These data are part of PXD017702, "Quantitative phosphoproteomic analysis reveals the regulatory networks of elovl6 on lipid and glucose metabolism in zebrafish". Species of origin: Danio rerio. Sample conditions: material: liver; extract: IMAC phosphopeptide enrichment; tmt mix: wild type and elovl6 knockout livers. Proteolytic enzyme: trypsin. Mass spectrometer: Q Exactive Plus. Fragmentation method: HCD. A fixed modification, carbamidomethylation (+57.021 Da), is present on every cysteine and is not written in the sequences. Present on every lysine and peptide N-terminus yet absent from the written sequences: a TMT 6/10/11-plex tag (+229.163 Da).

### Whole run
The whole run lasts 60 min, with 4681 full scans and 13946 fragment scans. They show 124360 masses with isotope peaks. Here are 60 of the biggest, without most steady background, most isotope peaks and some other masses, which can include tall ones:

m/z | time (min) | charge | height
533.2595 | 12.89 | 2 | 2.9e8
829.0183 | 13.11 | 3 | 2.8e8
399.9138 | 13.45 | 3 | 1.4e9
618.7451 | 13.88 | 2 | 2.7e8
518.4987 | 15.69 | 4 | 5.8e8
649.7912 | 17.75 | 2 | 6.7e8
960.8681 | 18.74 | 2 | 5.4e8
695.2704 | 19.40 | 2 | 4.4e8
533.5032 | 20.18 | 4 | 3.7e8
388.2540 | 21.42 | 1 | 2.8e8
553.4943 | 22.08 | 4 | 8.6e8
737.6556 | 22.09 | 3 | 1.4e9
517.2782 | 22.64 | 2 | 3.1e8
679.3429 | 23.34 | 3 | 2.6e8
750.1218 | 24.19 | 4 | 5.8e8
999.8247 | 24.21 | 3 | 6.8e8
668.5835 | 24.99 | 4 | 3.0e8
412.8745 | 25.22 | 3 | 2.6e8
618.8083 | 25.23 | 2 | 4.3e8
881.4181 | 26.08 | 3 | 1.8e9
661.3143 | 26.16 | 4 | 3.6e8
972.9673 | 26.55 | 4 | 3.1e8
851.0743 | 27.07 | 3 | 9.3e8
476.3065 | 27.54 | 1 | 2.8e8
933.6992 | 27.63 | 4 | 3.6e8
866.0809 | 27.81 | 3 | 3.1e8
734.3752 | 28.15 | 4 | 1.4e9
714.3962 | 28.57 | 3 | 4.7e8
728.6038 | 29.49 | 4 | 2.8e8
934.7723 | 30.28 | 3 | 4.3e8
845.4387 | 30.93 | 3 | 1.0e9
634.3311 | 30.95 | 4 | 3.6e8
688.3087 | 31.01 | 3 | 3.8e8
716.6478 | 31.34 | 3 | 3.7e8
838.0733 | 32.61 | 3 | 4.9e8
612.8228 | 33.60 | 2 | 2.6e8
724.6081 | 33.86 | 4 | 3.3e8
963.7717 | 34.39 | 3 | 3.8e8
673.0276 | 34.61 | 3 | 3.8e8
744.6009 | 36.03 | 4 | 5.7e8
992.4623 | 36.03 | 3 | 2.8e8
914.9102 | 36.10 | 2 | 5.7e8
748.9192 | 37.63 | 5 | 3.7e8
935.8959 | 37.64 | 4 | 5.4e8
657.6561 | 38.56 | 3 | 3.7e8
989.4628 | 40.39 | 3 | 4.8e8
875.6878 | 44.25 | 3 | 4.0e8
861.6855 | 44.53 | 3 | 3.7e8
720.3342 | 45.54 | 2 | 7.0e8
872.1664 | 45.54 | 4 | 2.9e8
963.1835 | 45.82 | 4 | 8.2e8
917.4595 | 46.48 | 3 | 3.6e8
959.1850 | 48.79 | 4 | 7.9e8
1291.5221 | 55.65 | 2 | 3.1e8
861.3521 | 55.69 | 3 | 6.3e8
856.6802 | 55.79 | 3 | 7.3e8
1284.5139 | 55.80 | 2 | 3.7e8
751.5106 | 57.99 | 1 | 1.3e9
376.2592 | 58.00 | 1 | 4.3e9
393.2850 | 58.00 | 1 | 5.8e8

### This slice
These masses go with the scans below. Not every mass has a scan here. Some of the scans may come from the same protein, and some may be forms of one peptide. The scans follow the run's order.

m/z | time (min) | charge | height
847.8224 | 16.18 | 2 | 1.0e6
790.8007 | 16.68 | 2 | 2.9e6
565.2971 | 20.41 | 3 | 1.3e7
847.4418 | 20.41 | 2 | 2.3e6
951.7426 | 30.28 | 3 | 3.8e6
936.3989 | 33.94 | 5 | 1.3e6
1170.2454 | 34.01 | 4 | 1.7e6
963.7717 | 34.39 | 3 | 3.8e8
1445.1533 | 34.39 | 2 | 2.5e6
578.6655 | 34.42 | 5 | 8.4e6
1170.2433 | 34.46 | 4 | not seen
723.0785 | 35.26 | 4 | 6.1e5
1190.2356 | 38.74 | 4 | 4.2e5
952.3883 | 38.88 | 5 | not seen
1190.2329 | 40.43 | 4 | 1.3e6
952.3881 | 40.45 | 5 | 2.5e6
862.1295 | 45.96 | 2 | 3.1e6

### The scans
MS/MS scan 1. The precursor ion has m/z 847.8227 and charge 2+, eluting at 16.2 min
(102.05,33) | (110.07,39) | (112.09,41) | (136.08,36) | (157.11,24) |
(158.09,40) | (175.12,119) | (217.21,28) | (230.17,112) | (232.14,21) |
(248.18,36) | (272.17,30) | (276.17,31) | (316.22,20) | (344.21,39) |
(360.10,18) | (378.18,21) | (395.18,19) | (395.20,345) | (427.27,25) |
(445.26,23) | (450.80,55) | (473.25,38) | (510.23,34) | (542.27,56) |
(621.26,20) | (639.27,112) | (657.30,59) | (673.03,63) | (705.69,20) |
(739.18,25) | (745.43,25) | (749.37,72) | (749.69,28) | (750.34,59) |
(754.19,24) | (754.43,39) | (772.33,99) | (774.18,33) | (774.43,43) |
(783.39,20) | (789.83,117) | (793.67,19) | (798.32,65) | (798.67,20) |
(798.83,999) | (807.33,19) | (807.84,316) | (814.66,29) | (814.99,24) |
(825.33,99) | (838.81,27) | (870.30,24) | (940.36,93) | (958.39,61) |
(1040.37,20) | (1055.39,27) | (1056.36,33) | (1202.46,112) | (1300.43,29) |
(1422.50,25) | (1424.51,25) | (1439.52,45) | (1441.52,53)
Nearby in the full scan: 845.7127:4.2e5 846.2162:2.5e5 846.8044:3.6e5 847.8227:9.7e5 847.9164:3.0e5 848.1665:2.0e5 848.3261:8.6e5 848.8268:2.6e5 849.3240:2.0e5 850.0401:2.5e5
ID: NES[Phospho]DDADEDYGR
Match confidence: confident
Source protein: Nuclear casein kinase and cyclin-dependent kinase substrate 1 (nucks1a, Q66I37)
What each peak is:
(102.05,33) "E immonium" | (110.07,39) "?" | (112.09,41) "R-NH3 immonium" | (136.08,36) "Y immonium" | (157.11,24) "y1-H2O" |
(158.09,40) "y1-NH3" | (175.12,119) "y1" | (217.21,28) "?" | (230.17,112) "intact tag" | (232.14,21) "y2" |
(248.18,36) "?" | (272.17,30) "?" | (276.17,31) "?" | (316.22,20) "a1" | (344.21,39) "b1" |
(360.10,18) "DED internal" | (378.18,21) "y3-NH3" | (395.18,19) "?" | (395.20,345) "y3" | (427.27,25) "?" |
(445.26,23) "a2" | (450.80,55) "?" | (473.25,38) "b2" | (510.23,34) "y4" | (542.27,56) "b3-H3PO4" |
(621.26,20) "y5-H2O" | (639.27,112) "y5" | (657.30,59) "b4-H3PO4" | (673.03,63) "?" | (705.69,20) "?" |
(739.18,25) "?" | (745.43,25) "?" | (749.37,72) "?" | (749.69,28) "?" | (750.34,59) "?" |
(754.19,24) "?" | (754.43,39) "?" | (772.33,99) "b5-H3PO4" | (774.18,33) "?" | (774.43,43) "?" |
(783.39,20) "?" | (789.83,117) "?" | (793.67,19) "?" | (798.32,65) "?" | (798.67,20) "?" |
(798.83,999) "prec-H3PO4^2" | (807.33,19) "y7-H2O" | (807.84,316) "?" | (814.66,29) "?" | (814.99,24) "?" |
(825.33,99) "y7" | (838.81,27) "prec-H2O^2" | (870.30,24) "b5" | (940.36,93) "y8" | (958.39,61) "b7-H3PO4" |
(1040.37,20) "?" | (1055.39,27) "y9" | (1056.36,33) "b7" | (1202.46,112) "b9-H3PO4" | (1300.43,29) "b9" |
(1422.50,25) "?" | (1424.51,25) "?" | (1439.52,45) "?" | (1441.52,53) "?"

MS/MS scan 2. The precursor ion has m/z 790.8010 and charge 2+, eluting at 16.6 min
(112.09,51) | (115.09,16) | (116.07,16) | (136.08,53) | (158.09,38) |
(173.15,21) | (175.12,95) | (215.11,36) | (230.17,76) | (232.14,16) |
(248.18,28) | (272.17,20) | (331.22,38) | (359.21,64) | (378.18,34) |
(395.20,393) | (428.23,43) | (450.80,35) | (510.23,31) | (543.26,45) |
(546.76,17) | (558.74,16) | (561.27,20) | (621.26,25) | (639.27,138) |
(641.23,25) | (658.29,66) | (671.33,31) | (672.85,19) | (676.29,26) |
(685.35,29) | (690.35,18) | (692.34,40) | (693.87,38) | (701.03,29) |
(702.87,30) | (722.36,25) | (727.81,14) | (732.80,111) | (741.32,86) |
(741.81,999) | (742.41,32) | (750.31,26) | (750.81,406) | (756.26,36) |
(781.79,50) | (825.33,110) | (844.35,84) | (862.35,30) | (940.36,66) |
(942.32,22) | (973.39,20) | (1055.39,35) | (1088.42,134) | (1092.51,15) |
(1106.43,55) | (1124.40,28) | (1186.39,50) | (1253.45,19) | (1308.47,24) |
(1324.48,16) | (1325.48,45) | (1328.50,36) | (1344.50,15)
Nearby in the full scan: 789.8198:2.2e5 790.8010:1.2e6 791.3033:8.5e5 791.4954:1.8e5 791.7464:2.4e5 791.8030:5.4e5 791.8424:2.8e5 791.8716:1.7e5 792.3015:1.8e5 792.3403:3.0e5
Compared with scan 1, the neutral mass is about 114.04 Da lighter. The peaks in common include scan 1's y1, y2, y3, y4, y5, y7, y8 and y9. Moved by the same mass: that scan's b2 to 359.21 (b1 here), b5 to 756.26 (b4 here), b7 to 942.32 (b6 here), b9 to 1186.39 (b8 here).
ID: ES[Phospho]DDADEDYGR
Match confidence: confident
Source protein: Nuclear casein kinase and cyclin-dependent kinase substrate 1 (nucks1a, Q66I37)
What each peak is:
(112.09,51) "R-NH3 immonium" | (115.09,16) "?" | (116.07,16) "?" | (136.08,53) "Y immonium" | (158.09,38) "y1-NH3" |
(173.15,21) "?" | (175.12,95) "y1" | (215.11,36) "y2-NH3" | (230.17,76) "intact tag" | (232.14,16) "y2" |
(248.18,28) "?" | (272.17,20) "?" | (331.22,38) "a1" | (359.21,64) "b1" | (378.18,34) "y3-NH3" |
(395.20,393) "y3" | (428.23,43) "b2-H3PO4" | (450.80,35) "?" | (510.23,31) "y4" | (543.26,45) "b3-H3PO4" |
(546.76,17) "?" | (558.74,16) "?" | (561.27,20) "?" | (621.26,25) "y5-H2O" | (639.27,138) "y5" |
(641.23,25) "b3" | (658.29,66) "b4-H3PO4" | (671.33,31) "?" | (672.85,19) "?" | (676.29,26) "?" |
(685.35,29) "?" | (690.35,18) "?" | (692.34,40) "?" | (693.87,38) "?" | (701.03,29) "?" |
(702.87,30) "?" | (722.36,25) "?" | (727.81,14) "?" | (732.80,111) "?" | (741.32,86) "?" |
(741.81,999) "prec-H3PO4^2" | (742.41,32) "?" | (750.31,26) "?" | (750.81,406) "?" | (756.26,36) "b4" |
(781.79,50) "prec-H2O^2" | (825.33,110) "y7" | (844.35,84) "b6-H3PO4" | (862.35,30) "?" | (940.36,66) "y8" |
(942.32,22) "b6" | (973.39,20) "b7-H3PO4" | (1055.39,35) "y9" | (1088.42,134) "b8-H3PO4" | (1092.51,15) "?" |
(1106.43,55) "?" | (1124.40,28) "y10-H3PO4" | (1186.39,50) "b8" | (1253.45,19) "?" | (1308.47,24) "?" |
(1324.48,16) "?" | (1325.48,45) "?" | (1328.50,36) "?" | (1344.50,15) "?"

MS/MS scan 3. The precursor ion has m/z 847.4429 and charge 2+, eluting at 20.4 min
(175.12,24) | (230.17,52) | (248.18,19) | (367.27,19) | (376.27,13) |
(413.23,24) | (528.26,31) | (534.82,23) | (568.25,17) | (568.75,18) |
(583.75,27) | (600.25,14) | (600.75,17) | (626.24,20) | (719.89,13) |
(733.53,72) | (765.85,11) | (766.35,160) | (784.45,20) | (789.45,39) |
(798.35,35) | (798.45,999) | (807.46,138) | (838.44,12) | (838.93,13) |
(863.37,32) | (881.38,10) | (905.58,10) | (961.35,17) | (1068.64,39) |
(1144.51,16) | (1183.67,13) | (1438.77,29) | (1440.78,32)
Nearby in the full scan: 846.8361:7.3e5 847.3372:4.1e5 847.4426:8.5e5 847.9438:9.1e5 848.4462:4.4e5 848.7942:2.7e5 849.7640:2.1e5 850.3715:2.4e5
ID: GGS[Phospho]DYGDKK
Match confidence: confident
Source protein: Nuclear casein kinase and cyclin-dependent kinase substrate 1 (nucks1a, Q66I37)
What each peak is:
(175.12,24) "?" | (230.17,52) "intact tag" | (248.18,19) "?" | (367.27,19) "?" | (376.27,13) "y1" |
(413.23,24) "b3-H3PO4" | (528.26,31) "b4-H3PO4" | (534.82,23) "y5^2" | (568.25,17) "?" | (568.75,18) "?" |
(583.75,27) "?" | (600.25,14) "?" | (600.75,17) "?" | (626.24,20) "b4" | (719.89,13) "?" |
(733.53,72) "y2" | (765.85,11) "?" | (766.35,160) "?" | (784.45,20) "?" | (789.45,39) "?" |
(798.35,35) "?" | (798.45,999) "prec-H3PO4^2" | (807.46,138) "?" | (838.44,12) "prec-H2O^2" | (838.93,13) "prec-H2O^2 M+1" |
(863.37,32) "b7-H3PO4" | (881.38,10) "?" | (905.58,10) "y4" | (961.35,17) "b7" | (1068.64,39) "y5" |
(1144.51,16) "?" | (1183.67,13) "y6" | (1438.77,29) "?" | (1440.78,32) "?"

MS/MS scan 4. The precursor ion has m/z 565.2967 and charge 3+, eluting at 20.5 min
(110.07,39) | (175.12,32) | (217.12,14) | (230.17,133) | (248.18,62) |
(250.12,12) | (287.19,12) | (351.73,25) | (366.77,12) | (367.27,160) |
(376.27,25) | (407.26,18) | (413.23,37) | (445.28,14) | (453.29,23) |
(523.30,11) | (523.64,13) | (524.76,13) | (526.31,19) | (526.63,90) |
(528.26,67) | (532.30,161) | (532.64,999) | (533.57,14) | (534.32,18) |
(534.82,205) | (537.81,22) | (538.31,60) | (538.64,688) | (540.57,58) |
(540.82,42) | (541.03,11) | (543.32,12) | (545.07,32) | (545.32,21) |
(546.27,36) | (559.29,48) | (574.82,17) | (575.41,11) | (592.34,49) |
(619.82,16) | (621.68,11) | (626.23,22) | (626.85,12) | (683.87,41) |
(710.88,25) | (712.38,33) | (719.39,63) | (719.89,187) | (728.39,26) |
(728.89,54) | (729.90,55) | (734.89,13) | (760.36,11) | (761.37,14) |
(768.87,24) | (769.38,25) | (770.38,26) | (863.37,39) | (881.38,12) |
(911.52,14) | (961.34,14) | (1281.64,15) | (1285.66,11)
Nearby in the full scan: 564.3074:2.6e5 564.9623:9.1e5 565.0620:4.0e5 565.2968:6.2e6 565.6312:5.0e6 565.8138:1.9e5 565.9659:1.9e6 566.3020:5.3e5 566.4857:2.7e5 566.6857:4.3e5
Same neutral mass as scan 3, in a different charge state and at about the same time. The peaks in common include that scan's b4, b7, y1 and y5^2.
ID: GGS[Phospho]DYGDKK
Match confidence: confident
Source protein: Nuclear casein kinase and cyclin-dependent kinase substrate 1 (nucks1a, Q66I37)
What each peak is:
(110.07,39) "?" | (175.12,32) "?" | (217.12,14) "?" | (230.17,133) "intact tag" | (248.18,62) "?" |
(250.12,12) "?" | (287.19,12) "b1" | (351.73,25) "?" | (366.77,12) "?" | (367.27,160) "y2^2" |
(376.27,25) "y1" | (407.26,18) "?" | (413.23,37) "b3-H3PO4" | (445.28,14) "?" | (453.29,23) "y4^2" |
(523.30,11) "?" | (523.64,13) "?" | (524.76,13) "?" | (526.31,19) "y5-NH3^2" | (526.63,90) "?" |
(528.26,67) "b4-H3PO4" | (532.30,161) "?" | (532.64,999) "prec-H3PO4^3" | (533.57,14) "?" | (534.32,18) "?" |
(534.82,205) "y5^2" | (537.81,22) "?" | (538.31,60) "?" | (538.64,688) "?" | (540.57,58) "?" |
(540.82,42) "?" | (541.03,11) "?" | (543.32,12) "?" | (545.07,32) "?" | (545.32,21) "?" |
(546.27,36) "?" | (559.29,48) "prec-H2O^3" | (574.82,17) "?" | (575.41,11) "?" | (592.34,49) "y6^2" |
(619.82,16) "?" | (621.68,11) "?" | (626.23,22) "b4" | (626.85,12) "y7-H3PO4^2" | (683.87,41) "?" |
(710.88,25) "?" | (712.38,33) "?" | (719.39,63) "?" | (719.89,187) "?" | (728.39,26) "?" |
(728.89,54) "?" | (729.90,55) "?" | (734.89,13) "?" | (760.36,11) "?" | (761.37,14) "?" |
(768.87,24) "?" | (769.38,25) "?" | (770.38,26) "?" | (863.37,39) "b7-H3PO4" | (881.38,12) "?" |
(911.52,14) "?" | (961.34,14) "b7" | (1281.64,15) "?" | (1285.66,11) "?"

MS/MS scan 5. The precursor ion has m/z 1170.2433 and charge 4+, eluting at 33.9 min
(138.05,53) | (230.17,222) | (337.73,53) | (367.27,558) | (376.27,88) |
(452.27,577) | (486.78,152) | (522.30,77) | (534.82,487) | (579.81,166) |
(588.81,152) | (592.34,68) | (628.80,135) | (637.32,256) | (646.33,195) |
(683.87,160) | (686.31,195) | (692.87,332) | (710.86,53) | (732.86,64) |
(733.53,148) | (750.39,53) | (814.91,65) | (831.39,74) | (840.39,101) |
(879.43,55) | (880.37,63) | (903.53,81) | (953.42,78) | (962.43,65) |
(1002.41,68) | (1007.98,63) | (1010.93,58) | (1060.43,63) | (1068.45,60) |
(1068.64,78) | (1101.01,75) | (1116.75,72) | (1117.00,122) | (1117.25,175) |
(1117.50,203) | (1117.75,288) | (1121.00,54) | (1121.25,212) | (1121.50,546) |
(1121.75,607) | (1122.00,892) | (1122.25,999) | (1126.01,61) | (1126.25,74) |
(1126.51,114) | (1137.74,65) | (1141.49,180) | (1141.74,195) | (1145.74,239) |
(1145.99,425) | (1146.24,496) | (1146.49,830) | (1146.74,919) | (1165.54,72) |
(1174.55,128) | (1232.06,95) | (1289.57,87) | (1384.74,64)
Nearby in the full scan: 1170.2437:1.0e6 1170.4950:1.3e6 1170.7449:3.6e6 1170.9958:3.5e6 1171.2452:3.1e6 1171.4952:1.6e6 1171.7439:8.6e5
Compared with scan 3, this peptide measures about 2984.07 Da heavier. Recurring here: that scan's y1, y2, y5 and y5^2.
ID: SKNDS[Phospho]ADDFGS[Phospho]DEDNDFGEEQEEDGGSDYGDKK
Match confidence: confident
Source protein: Nuclear casein kinase and cyclin-dependent kinase substrate 1 (nucks1a, Q66I37)
What each peak is:
(138.05,53) "?" | (230.17,222) "intact tag" | (337.73,53) "b2^2" | (367.27,558) "y2^2" | (376.27,88) "y1" |
(452.27,577) "b4^2" | (486.78,152) "b5-H3PO4^2" | (522.30,77) "b6-H3PO4^2" | (534.82,487) "y5^2" | (579.81,166) "b7-H3PO4^2" |
(588.81,152) "?" | (592.34,68) "y6^2" | (628.80,135) "b7^2" | (637.32,256) "b8-H3PO4^2" | (646.33,195) "?" |
(683.87,160) "y9-H2O^2" | (686.31,195) "b8^2" | (692.87,332) "y9^2" | (710.86,53) "b9-H3PO4^2" | (732.86,64) "?" |
(733.53,148) "y2" | (750.39,53) "y10^2" | (814.91,65) "y11^2" | (831.39,74) "?" | (840.39,101) "?" |
(879.43,55) "y12^2" | (880.37,63) "b12-H3PO4^2" | (903.53,81) "b4" | (953.42,78) "?" | (962.43,65) "?" |
(1002.41,68) "b14-H3PO4^2" | (1007.98,63) "y14^2" | (1010.93,58) "?" | (1060.43,63) "?" | (1068.45,60) "?" |
(1068.64,78) "y5" | (1101.01,75) "y16^2" | (1116.75,72) "?" | (1117.00,122) "?" | (1117.25,175) "?" |
(1117.50,203) "?" | (1117.75,288) "?" | (1121.00,54) "?" | (1121.25,212) "?" | (1121.50,546) "?" |
(1121.75,607) "?" | (1122.00,892) "?" | (1122.25,999) "?" | (1126.01,61) "?" | (1126.25,74) "?" |
(1126.51,114) "?" | (1137.74,65) "?" | (1141.49,180) "?" | (1141.74,195) "?" | (1145.74,239) "prec-H3PO4^4" |
(1145.99,425) "prec-H3PO4^4 M+1" | (1146.24,496) "prec-H3PO4^4 M+2" | (1146.49,830) "prec-H3PO4^4 M+3" | (1146.74,919) "?" | (1165.54,72) "y17-H2O^2" |
(1174.55,128) "y17^2" | (1232.06,95) "y18^2" | (1289.57,87) "?" | (1384.74,64) "y9"

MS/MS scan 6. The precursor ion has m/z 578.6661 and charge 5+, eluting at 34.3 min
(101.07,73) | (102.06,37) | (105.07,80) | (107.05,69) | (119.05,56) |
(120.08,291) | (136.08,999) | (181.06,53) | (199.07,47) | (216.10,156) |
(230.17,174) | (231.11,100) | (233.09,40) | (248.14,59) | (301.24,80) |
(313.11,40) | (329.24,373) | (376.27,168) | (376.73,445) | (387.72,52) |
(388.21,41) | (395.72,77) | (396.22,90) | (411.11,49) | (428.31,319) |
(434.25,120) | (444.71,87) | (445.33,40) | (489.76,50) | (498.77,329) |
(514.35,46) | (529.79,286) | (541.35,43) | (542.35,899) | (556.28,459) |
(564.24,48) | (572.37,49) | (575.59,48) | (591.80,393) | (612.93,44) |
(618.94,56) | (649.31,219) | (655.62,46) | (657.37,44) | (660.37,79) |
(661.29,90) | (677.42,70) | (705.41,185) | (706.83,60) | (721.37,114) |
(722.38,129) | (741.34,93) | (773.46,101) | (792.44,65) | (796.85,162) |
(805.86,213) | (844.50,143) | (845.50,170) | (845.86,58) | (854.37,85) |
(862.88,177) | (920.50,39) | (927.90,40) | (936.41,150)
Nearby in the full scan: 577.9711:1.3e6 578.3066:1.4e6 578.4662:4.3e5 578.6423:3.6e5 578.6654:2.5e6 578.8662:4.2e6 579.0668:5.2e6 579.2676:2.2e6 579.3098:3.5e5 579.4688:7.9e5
ID: VVNYSQFNES[Phospho]DDADEDYGRK
Match confidence: confident
Source protein: Nuclear casein kinase and cyclin-dependent kinase substrate 1 (nucks1a, Q66I37)
What each peak is:
(101.07,73) "Q immonium" | (102.06,37) "E immonium" | (105.07,80) "?" | (107.05,69) "?" | (119.05,56) "?" |
(120.08,291) "F immonium" | (136.08,999) "Y immonium" | (181.06,53) "?" | (199.07,47) "?" | (216.10,156) "SQ internal" |
(230.17,174) "intact tag" | (231.11,100) "?" | (233.09,40) "?" | (248.14,59) "?" | (301.24,80) "a1" |
(313.11,40) "?" | (329.24,373) "b1" | (376.27,168) "y1" | (376.73,445) "y4^2" | (387.72,52) "?" |
(388.21,41) "?" | (395.72,77) "?" | (396.22,90) "?" | (411.11,49) "?" | (428.31,319) "b2" |
(434.25,120) "y5^2" | (444.71,87) "?" | (445.33,40) "?" | (489.76,50) "y6-H2O^2" | (498.77,329) "y6^2" |
(514.35,46) "a3" | (529.79,286) "?" | (541.35,43) "?" | (542.35,899) "b3" | (556.28,459) "y7^2" |
(564.24,48) "?" | (572.37,49) "y3-NH3" | (575.59,48) "?" | (591.80,393) "y8^2" | (612.93,44) "?" |
(618.94,56) "?" | (649.31,219) "y9^2" | (655.62,46) "?" | (657.37,44) "?" | (660.37,79) "?" |
(661.29,90) "?" | (677.42,70) "a4" | (705.41,185) "b4" | (706.83,60) "y10^2" | (721.37,114) "?" |
(722.38,129) "?" | (741.34,93) "y11-H3PO4^2" | (773.46,101) "?" | (792.44,65) "b5" | (796.85,162) "?" |
(805.86,213) "y12-H3PO4^2" | (844.50,143) "?" | (845.50,170) "?" | (845.86,58) "?" | (854.37,85) "?" |
(862.88,177) "y13-H3PO4^2" | (920.50,39) "b6" | (927.90,40) "?" | (936.41,150) "y14-H3PO4^2"

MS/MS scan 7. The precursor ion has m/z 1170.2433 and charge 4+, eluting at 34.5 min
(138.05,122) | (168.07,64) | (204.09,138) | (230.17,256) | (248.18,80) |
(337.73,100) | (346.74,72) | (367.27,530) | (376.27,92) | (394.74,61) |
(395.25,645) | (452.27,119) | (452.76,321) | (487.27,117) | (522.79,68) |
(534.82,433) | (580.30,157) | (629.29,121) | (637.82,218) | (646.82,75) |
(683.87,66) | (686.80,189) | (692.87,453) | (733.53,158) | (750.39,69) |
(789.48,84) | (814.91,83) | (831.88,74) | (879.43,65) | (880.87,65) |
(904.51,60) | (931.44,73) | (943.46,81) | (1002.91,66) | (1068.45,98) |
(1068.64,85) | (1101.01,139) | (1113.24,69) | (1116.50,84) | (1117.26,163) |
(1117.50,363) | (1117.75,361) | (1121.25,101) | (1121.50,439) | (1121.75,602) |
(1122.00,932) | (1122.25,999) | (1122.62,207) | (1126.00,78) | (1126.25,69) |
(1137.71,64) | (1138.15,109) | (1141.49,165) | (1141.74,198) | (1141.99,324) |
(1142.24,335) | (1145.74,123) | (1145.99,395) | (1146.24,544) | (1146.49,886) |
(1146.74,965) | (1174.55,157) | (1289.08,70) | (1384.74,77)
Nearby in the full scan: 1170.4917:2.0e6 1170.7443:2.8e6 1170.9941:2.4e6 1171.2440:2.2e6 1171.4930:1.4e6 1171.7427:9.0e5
The same precursor as scan 5. Recurring here: scan 5's y5^2, y9, y9^2, y10^2, y11^2, y12^2, y16^2 and y17^2.
ID: SKNDS[Phospho]ADDFGS[Phospho]DEDNDFGEEQEEDGGSDYGDKK
Match confidence: likely
Other contenders: S[Phospho]KNDS[Phospho]ADDFGSDEDNDFGEEQEEDGGSDYGDKK (unlikely)
Source protein: Nuclear casein kinase and cyclin-dependent kinase substrate 1 (nucks1a, Q66I37)
What each peak is, taking the likeliest candidate:
(138.05,122) "?" | (168.07,64) "?" | (204.09,138) "?" | (230.17,256) "intact tag" | (248.18,80) "?" |
(337.73,100) "b2^2" | (346.74,72) "?" | (367.27,530) "y2^2" | (376.27,92) "y1" | (394.74,61) "?" |
(395.25,645) "?" | (452.27,119) "b4^2" | (452.76,321) "?" | (487.27,117) "?" | (522.79,68) "?" |
(534.82,433) "y5^2" | (580.30,157) "?" | (629.29,121) "?" | (637.82,218) "?" | (646.82,75) "?" |
(683.87,66) "y9-H2O^2" | (686.80,189) "?" | (692.87,453) "y9^2" | (733.53,158) "y2" | (750.39,69) "y10^2" |
(789.48,84) "?" | (814.91,83) "y11^2" | (831.88,74) "?" | (879.43,65) "y12^2" | (880.87,65) "?" |
(904.51,60) "?" | (931.44,73) "?" | (943.46,81) "y13^2" | (1002.91,66) "?" | (1068.45,98) "?" |
(1068.64,85) "y5" | (1101.01,139) "y16^2" | (1113.24,69) "?" | (1116.50,84) "?" | (1117.26,163) "?" |
(1117.50,363) "?" | (1117.75,361) "?" | (1121.25,101) "?" | (1121.50,439) "?" | (1121.75,602) "?" |
(1122.00,932) "?" | (1122.25,999) "?" | (1122.62,207) "?" | (1126.00,78) "?" | (1126.25,69) "?" |
(1137.71,64) "?" | (1138.15,109) "?" | (1141.49,165) "?" | (1141.74,198) "?" | (1141.99,324) "?" |
(1142.24,335) "?" | (1145.74,123) "prec-H3PO4^4" | (1145.99,395) "prec-H3PO4^4 M+1" | (1146.24,544) "prec-H3PO4^4 M+2" | (1146.49,886) "prec-H3PO4^4 M+3" |
(1146.74,965) "?" | (1174.55,157) "y17^2" | (1289.08,70) "y19^2" | (1384.74,77) "y9"

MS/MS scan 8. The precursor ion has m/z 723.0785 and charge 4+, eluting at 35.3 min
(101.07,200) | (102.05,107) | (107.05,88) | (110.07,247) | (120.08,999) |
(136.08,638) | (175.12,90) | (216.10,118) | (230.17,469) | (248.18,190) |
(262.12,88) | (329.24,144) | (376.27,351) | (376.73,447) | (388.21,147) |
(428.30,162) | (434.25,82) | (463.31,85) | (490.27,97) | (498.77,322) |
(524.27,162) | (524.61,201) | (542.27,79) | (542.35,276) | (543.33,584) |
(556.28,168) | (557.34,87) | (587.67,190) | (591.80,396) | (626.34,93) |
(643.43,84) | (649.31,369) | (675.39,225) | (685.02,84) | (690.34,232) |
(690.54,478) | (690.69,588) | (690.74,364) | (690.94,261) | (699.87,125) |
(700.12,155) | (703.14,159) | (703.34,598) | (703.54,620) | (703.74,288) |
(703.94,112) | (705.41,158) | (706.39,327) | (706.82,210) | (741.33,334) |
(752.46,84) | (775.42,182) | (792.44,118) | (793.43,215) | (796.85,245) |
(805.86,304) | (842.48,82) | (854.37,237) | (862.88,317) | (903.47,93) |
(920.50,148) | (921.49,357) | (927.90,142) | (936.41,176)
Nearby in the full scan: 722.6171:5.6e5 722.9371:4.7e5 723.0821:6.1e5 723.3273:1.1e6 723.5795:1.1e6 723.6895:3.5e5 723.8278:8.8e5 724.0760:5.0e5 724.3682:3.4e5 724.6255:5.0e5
Same neutral mass as scan 6, in a different charge state. Shared peaks include scan 6's y1, y4^2, y5^2, y6^2, y7^2, y8^2, y9^2 and y10^2.
ID: VVNYSQFNES[Phospho]DDADEDYGRK
Match confidence: confident
Source protein: Nuclear casein kinase and cyclin-dependent kinase substrate 1 (nucks1a, Q66I37)
What each peak is:
(101.07,200) "Q immonium" | (102.05,107) "E immonium" | (107.05,88) "?" | (110.07,247) "?" | (120.08,999) "F immonium" |
(136.08,638) "Y immonium" | (175.12,90) "?" | (216.10,118) "SQ internal" | (230.17,469) "intact tag" | (248.18,190) "?" |
(262.12,88) "FN internal" | (329.24,144) "b1" | (376.27,351) "y1" | (376.73,447) "y4^2" | (388.21,147) "?" |
(428.30,162) "b2" | (434.25,82) "y5^2" | (463.31,85) "?" | (490.27,97) "?" | (498.77,322) "y6^2" |
(524.27,162) "?" | (524.61,201) "?" | (542.27,79) "?" | (542.35,276) "b3" | (543.33,584) "?" |
(556.28,168) "y7^2" | (557.34,87) "?" | (587.67,190) "?" | (591.80,396) "y8^2" | (626.34,93) "?" |
(643.43,84) "?" | (649.31,369) "y9^2" | (675.39,225) "?" | (685.02,84) "?" | (690.34,232) "?" |
(690.54,478) "?" | (690.69,588) "?" | (690.74,364) "?" | (690.94,261) "?" | (699.87,125) "?" |
(700.12,155) "?" | (703.14,159) "?" | (703.34,598) "?" | (703.54,620) "?" | (703.74,288) "?" |
(703.94,112) "?" | (705.41,158) "b4" | (706.39,327) "?" | (706.82,210) "y10^2" | (741.33,334) "y11-H3PO4^2" |
(752.46,84) "y4" | (775.42,182) "b5-NH3" | (792.44,118) "b5" | (793.43,215) "?" | (796.85,245) "?" |
(805.86,304) "y12-H3PO4^2" | (842.48,82) "?" | (854.37,237) "?" | (862.88,317) "y13-H3PO4^2" | (903.47,93) "b6-NH3" |
(920.50,148) "b6" | (921.49,357) "?" | (927.90,142) "?" | (936.41,176) "y14-H3PO4^2"

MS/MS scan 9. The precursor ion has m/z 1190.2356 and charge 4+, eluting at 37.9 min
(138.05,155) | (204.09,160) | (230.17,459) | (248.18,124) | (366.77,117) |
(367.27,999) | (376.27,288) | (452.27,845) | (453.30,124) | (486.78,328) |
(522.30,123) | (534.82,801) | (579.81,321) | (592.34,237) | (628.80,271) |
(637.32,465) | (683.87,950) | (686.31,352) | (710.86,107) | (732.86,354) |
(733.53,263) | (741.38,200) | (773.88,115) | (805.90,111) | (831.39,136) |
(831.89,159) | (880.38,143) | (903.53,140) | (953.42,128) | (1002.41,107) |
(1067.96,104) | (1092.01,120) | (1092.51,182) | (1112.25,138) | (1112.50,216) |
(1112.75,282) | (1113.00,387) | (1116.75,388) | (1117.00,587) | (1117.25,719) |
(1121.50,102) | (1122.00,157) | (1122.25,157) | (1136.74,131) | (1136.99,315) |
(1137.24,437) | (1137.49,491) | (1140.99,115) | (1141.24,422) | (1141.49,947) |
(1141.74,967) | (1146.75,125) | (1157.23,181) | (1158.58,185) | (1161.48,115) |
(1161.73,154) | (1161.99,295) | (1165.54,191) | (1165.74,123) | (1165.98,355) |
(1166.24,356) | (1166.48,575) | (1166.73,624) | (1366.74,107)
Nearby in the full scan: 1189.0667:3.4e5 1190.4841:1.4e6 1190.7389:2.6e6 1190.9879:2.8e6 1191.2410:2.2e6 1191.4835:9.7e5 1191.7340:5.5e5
Compared with scan 5, this peptide measures about 79.97 Da heavier. The peaks in common include scan 5's b4^2, b7^2, b8^2, y1, y2, y2^2, y5^2 and y6^2. Shifted by that mass, divided by the ion's charge: that scan's y9^2 to 732.86, y16^2 to 1140.99.
ID: SKNDS[Phospho]ADDFGS[Phospho]DEDNDFGEEQEEDGGS[Phospho]DYGDKK
Match confidence: confident
Source protein: Nuclear casein kinase and cyclin-dependent kinase substrate 1 (nucks1a, Q66I37)
What each peak is:
(138.05,155) "?" | (204.09,160) "?" | (230.17,459) "intact tag" | (248.18,124) "?" | (366.77,117) "?" |
(367.27,999) "y2^2" | (376.27,288) "y1" | (452.27,845) "b4^2" | (453.30,124) "y4^2" | (486.78,328) "b5-H3PO4^2" |
(522.30,123) "b6-H3PO4^2" | (534.82,801) "y5^2" | (579.81,321) "b7-H3PO4^2" | (592.34,237) "y6^2" | (628.80,271) "b7^2" |
(637.32,465) "b8-H3PO4^2" | (683.87,950) "y9-H3PO4^2" | (686.31,352) "b8^2" | (710.86,107) "b9-H3PO4^2" | (732.86,354) "y9^2" |
(733.53,263) "y2" | (741.38,200) "y10-H3PO4^2" | (773.88,115) "?" | (805.90,111) "y11-H3PO4^2" | (831.39,136) "?" |
(831.89,159) "?" | (880.38,143) "b12-H3PO4^2" | (903.53,140) "b4" | (953.42,128) "?" | (1002.41,107) "b14-H3PO4^2" |
(1067.96,104) "?" | (1092.01,120) "y16-H3PO4^2" | (1092.51,182) "y16-H3PO4^2 M+1" | (1112.25,138) "?" | (1112.50,216) "?" |
(1112.75,282) "?" | (1113.00,387) "?" | (1116.75,388) "?" | (1117.00,587) "?" | (1117.25,719) "?" |
(1121.50,102) "?" | (1122.00,157) "?" | (1122.25,157) "?" | (1136.74,131) "?" | (1136.99,315) "?" |
(1137.24,437) "?" | (1137.49,491) "?" | (1140.99,115) "y16^2" | (1141.24,422) "?" | (1141.49,947) "?" |
(1141.74,967) "?" | (1146.75,125) "?" | (1157.23,181) "?" | (1158.58,185) "?" | (1161.48,115) "?" |
(1161.73,154) "?" | (1161.99,295) "?" | (1165.54,191) "y17-H3PO4^2" | (1165.74,123) "prec-H3PO4^4" | (1165.98,355) "prec-H3PO4^4 M+1" |
(1166.24,356) "prec-H3PO4^4 M+2" | (1166.48,575) "prec-H3PO4^4 M+3" | (1166.73,624) "?" | (1366.74,107) "y9-H3PO4"

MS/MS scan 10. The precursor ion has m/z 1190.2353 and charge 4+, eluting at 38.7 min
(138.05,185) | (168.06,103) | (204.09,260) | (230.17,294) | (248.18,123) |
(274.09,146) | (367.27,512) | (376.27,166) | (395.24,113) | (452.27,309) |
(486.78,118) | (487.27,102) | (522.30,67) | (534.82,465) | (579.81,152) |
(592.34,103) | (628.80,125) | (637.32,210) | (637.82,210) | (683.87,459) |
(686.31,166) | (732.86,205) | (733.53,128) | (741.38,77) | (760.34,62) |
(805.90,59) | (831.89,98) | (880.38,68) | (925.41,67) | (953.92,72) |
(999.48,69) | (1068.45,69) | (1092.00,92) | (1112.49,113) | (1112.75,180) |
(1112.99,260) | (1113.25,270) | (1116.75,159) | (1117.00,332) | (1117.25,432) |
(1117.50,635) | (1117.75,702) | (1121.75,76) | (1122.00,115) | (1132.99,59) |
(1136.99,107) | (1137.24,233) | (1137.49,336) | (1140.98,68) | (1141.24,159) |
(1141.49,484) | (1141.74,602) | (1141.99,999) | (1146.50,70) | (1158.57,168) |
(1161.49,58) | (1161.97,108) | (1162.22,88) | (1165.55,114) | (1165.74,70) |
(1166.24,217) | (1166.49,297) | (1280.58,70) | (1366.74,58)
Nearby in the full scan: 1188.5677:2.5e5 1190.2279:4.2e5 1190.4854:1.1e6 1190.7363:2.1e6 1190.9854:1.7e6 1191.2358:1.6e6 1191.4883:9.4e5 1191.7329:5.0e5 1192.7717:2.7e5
Same precursor as scan 9. Recurring here: scan 9's b7^2, b8^2, y1, y2, y2^2, y5^2, y6^2 and y9^2.
ID: SKNDS[Phospho]ADDFGS[Phospho]DEDNDFGEEQEEDGGS[Phospho]DYGDKK
Match confidence: probable
Other contenders: S[Phospho]KNDSADDFGS[Phospho]DEDNDFGEEQEEDGGS[Phospho]DYGDKK (unlikely)
Source protein: Nuclear casein kinase and cyclin-dependent kinase substrate 1 (nucks1a, Q66I37)
What each peak is, taking the likeliest candidate:
(138.05,185) "?" | (168.06,103) "?" | (204.09,260) "?" | (230.17,294) "intact tag" | (248.18,123) "?" |
(274.09,146) "?" | (367.27,512) "y2^2" | (376.27,166) "y1" | (395.24,113) "?" | (452.27,309) "b4^2" |
(486.78,118) "b5-H3PO4^2" | (487.27,102) "?" | (522.30,67) "b6-H3PO4^2" | (534.82,465) "y5^2" | (579.81,152) "b7-H3PO4^2" |
(592.34,103) "y6^2" | (628.80,125) "b7^2" | (637.32,210) "b8-H3PO4^2" | (637.82,210) "b8-H3PO4^2 M+1" | (683.87,459) "y9-H3PO4^2" |
(686.31,166) "b8^2" | (732.86,205) "y9^2" | (733.53,128) "y2" | (741.38,77) "y10-H3PO4^2" | (760.34,62) "?" |
(805.90,59) "y11-H3PO4^2" | (831.89,98) "?" | (880.38,68) "b12-H3PO4^2" | (925.41,67) "?" | (953.92,72) "?" |
(999.48,69) "?" | (1068.45,69) "?" | (1092.00,92) "y16-H3PO4^2" | (1112.49,113) "?" | (1112.75,180) "?" |
(1112.99,260) "?" | (1113.25,270) "?" | (1116.75,159) "?" | (1117.00,332) "?" | (1117.25,432) "?" |
(1117.50,635) "?" | (1117.75,702) "?" | (1121.75,76) "?" | (1122.00,115) "?" | (1132.99,59) "?" |
(1136.99,107) "?" | (1137.24,233) "?" | (1137.49,336) "?" | (1140.98,68) "?" | (1141.24,159) "?" |
(1141.49,484) "?" | (1141.74,602) "?" | (1141.99,999) "?" | (1146.50,70) "?" | (1158.57,168) "?" |
(1161.49,58) "?" | (1161.97,108) "?" | (1162.22,88) "?" | (1165.55,114) "y17-H3PO4^2" | (1165.74,70) "prec-H3PO4^4" |
(1166.24,217) "?" | (1166.49,297) "?" | (1280.58,70) "?" | (1366.74,58) "y9-H3PO4"

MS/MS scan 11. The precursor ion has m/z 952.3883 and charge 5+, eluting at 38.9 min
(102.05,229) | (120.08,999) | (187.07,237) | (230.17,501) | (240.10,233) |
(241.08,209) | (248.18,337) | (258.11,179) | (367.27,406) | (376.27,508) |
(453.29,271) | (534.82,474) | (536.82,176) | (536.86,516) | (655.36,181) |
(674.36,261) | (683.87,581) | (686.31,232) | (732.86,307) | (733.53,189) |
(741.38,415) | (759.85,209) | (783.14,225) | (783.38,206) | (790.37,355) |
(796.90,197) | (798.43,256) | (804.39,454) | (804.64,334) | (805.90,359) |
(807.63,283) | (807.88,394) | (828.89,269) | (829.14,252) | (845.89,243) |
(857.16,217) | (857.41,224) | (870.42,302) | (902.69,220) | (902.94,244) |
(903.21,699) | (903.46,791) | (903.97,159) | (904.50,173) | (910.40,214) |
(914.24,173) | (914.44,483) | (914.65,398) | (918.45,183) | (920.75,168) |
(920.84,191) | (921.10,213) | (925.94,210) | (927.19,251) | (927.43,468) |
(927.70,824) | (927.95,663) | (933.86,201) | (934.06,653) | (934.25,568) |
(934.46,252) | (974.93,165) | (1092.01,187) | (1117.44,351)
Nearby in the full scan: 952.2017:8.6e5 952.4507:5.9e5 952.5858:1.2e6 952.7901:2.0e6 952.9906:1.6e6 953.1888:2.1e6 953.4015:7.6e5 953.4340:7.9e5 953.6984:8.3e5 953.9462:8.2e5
The same neutral mass as scan 10, at another charge and at about the same time. The peaks in common include scan 10's b8^2, y1, y2, y2^2, y5^2 and y9^2.
ID: SKNDS[Phospho]ADDFGS[Phospho]DEDNDFGEEQEEDGGS[Phospho]DYGDKK
Match confidence: likely
Other contenders: S[Phospho]KNDSADDFGS[Phospho]DEDNDFGEEQEEDGGS[Phospho]DYGDKK (unlikely)
Source protein: Nuclear casein kinase and cyclin-dependent kinase substrate 1 (nucks1a, Q66I37)
What each peak is, taking the likeliest candidate:
(102.05,229) "E immonium" | (120.08,999) "F immonium" | (187.07,237) "?" | (230.17,501) "intact tag" | (240.10,233) "?" |
(241.08,209) "?" | (248.18,337) "?" | (258.11,179) "?" | (367.27,406) "y2^2" | (376.27,508) "y1" |
(453.29,271) "y4^2" | (534.82,474) "y5^2" | (536.82,176) "?" | (536.86,516) "?" | (655.36,181) "y8-H3PO4^2" |
(674.36,261) "?" | (683.87,581) "y9-H3PO4^2" | (686.31,232) "b8^2" | (732.86,307) "y9^2" | (733.53,189) "y2" |
(741.38,415) "y10-H3PO4^2" | (759.85,209) "b9^2" | (783.14,225) "?" | (783.38,206) "?" | (790.37,355) "y10^2" |
(796.90,197) "?" | (798.43,256) "?" | (804.39,454) "?" | (804.64,334) "?" | (805.90,359) "y11-H3PO4^2" |
(807.63,283) "?" | (807.88,394) "?" | (828.89,269) "?" | (829.14,252) "?" | (845.89,243) "y11-H2O^2" |
(857.16,217) "?" | (857.41,224) "?" | (870.42,302) "y12-H3PO4^2" | (902.69,220) "?" | (902.94,244) "?" |
(903.21,699) "?" | (903.46,791) "?" | (903.97,159) "?" | (904.50,173) "?" | (910.40,214) "y12-H2O^2" |
(914.24,173) "?" | (914.44,483) "?" | (914.65,398) "?" | (918.45,183) "?" | (920.75,168) "?" |
(920.84,191) "?" | (921.10,213) "?" | (925.94,210) "?" | (927.19,251) "?" | (927.43,468) "?" |
(927.70,824) "?" | (927.95,663) "?" | (933.86,201) "?" | (934.06,653) "?" | (934.25,568) "?" |
(934.46,252) "y13-H3PO4^2" | (974.93,165) "y13-NH3^2" | (1092.01,187) "y16-H3PO4^2" | (1117.44,351) "?"

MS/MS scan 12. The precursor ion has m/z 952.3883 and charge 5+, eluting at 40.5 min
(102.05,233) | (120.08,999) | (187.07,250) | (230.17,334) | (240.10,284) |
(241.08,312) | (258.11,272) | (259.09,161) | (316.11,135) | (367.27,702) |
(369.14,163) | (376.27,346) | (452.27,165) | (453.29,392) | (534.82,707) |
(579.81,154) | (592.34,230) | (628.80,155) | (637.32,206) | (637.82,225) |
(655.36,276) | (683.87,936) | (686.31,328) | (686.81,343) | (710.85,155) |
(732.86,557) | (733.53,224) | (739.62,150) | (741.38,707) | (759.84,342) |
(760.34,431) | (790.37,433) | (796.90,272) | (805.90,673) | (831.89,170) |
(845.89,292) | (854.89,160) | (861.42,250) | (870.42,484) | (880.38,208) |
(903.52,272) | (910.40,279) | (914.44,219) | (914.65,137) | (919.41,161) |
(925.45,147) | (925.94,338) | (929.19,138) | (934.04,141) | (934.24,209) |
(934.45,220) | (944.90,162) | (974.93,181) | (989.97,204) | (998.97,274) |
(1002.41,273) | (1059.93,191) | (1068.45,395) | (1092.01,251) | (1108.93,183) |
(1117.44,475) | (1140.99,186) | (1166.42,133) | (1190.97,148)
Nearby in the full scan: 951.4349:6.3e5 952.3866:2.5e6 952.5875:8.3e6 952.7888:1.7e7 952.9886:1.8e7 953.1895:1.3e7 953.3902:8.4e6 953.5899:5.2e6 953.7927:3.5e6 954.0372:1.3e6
Same neutral mass as scan 10, at another charge, but 2 min later. Recurring here: that scan's b7^2, b8^2, y1, y2, y2^2, y5^2, y6^2 and y9^2.
ID: SKNDS[Phospho]ADDFGS[Phospho]DEDNDFGEEQEEDGGS[Phospho]DYGDKK
Match confidence: probable
Source protein: Nuclear casein kinase and cyclin-dependent kinase substrate 1 (nucks1a, Q66I37)
What each peak is:
(102.05,233) "E immonium" | (120.08,999) "F immonium" | (187.07,250) "AD internal" | (230.17,334) "intact tag" | (240.10,284) "EQ-H2O internal" |
(241.08,312) "EE-H2O internal" | (258.11,272) "EQ internal" | (259.09,161) "EE internal" | (316.11,135) "GEE internal" | (367.27,702) "y2^2" |
(369.14,163) "?" | (376.27,346) "y1" | (452.27,165) "b4^2" | (453.29,392) "y4^2" | (534.82,707) "y5^2" |
(579.81,154) "b7-H3PO4^2" | (592.34,230) "y6^2" | (628.80,155) "b7^2" | (637.32,206) "b8-H3PO4^2" | (637.82,225) "b8-H3PO4^2 M+1" |
(655.36,276) "y8-H3PO4^2" | (683.87,936) "y9-H3PO4^2" | (686.31,328) "b8^2" | (686.81,343) "b8^2 M+1" | (710.85,155) "b9-H3PO4^2" |
(732.86,557) "y9^2" | (733.53,224) "y2" | (739.62,150) "?" | (741.38,707) "y10-H3PO4^2" | (759.84,342) "b9^2" |
(760.34,431) "b9^2 M+1" | (790.37,433) "y10^2" | (796.90,272) "?" | (805.90,673) "y11-H3PO4^2" | (831.89,170) "?" |
(845.89,292) "y11-H2O^2" | (854.89,160) "y11^2" | (861.42,250) "?" | (870.42,484) "y12-H3PO4^2" | (880.38,208) "b12-H3PO4^2" |
(903.52,272) "?" | (910.40,279) "y12-H2O^2" | (914.44,219) "?" | (914.65,137) "?" | (919.41,161) "y12^2" |
(925.45,147) "?" | (925.94,338) "?" | (929.19,138) "?" | (934.04,141) "?" | (934.24,209) "?" |
(934.45,220) "y13-H3PO4^2" | (944.90,162) "b13-H3PO4^2" | (974.93,181) "y13-NH3^2" | (989.97,204) "?" | (998.97,274) "y14-H3PO4^2" |
(1002.41,273) "b14-H3PO4^2" | (1059.93,191) "?" | (1068.45,395) "?" | (1092.01,251) "y16-H3PO4^2" | (1108.93,183) "?" |
(1117.44,475) "?" | (1140.99,186) "y16^2" | (1166.42,133) "?" | (1190.97,148) "?"

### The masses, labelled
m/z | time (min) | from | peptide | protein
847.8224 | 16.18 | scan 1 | NES[Phospho]DDADEDYGR | nucks1a
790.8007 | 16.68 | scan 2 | ES[Phospho]DDADEDYGR | nucks1a
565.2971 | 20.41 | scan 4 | GGS[Phospho]DYGDKK | nucks1a
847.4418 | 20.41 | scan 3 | GGS[Phospho]DYGDKK | nucks1a
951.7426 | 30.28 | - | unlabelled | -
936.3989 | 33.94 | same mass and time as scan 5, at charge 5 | SKNDS[Phospho]ADDFGS[Phospho]DEDNDFGEEQEEDGGSDYGDKK | nucks1a
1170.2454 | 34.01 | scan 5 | SKNDS[Phospho]ADDFGS[Phospho]DEDNDFGEEQEEDGGSDYGDKK | nucks1a
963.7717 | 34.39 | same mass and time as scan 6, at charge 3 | VVNYSQFNES[Phospho]DDADEDYGRK | nucks1a
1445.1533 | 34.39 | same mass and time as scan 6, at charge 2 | VVNYSQFNES[Phospho]DDADEDYGRK | nucks1a
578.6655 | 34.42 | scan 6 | VVNYSQFNES[Phospho]DDADEDYGRK | nucks1a
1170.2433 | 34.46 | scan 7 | SKNDS[Phospho]ADDFGS[Phospho]DEDNDFGEEQEEDGGSDYGDKK (site uncertain) | nucks1a
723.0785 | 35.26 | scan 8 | VVNYSQFNES[Phospho]DDADEDYGRK | nucks1a
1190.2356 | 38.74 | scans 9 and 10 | SKNDS[Phospho]ADDFGS[Phospho]DEDNDFGEEQEEDGGS[Phospho]DYGDKK | nucks1a
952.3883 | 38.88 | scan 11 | SKNDS[Phospho]ADDFGS[Phospho]DEDNDFGEEQEEDGGS[Phospho]DYGDKK (site uncertain) | nucks1a
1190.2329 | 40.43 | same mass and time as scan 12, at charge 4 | SKNDS[Phospho]ADDFGS[Phospho]DEDNDFGEEQEEDGGS[Phospho]DYGDKK | nucks1a
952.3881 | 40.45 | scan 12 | SKNDS[Phospho]ADDFGS[Phospho]DEDNDFGEEQEEDGGS[Phospho]DYGDKK | nucks1a
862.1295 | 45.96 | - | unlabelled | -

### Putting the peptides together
- Scans 1, 2, 3, 4, 5, 6, 7, 8, 9, 10, 11 and 12: 5 peptides of Nuclear casein kinase and cyclin-dependent kinase substrate 1 (nucks1a, Q66I37). These scans cover residues 10-29 and 66-98 of its 305 residues.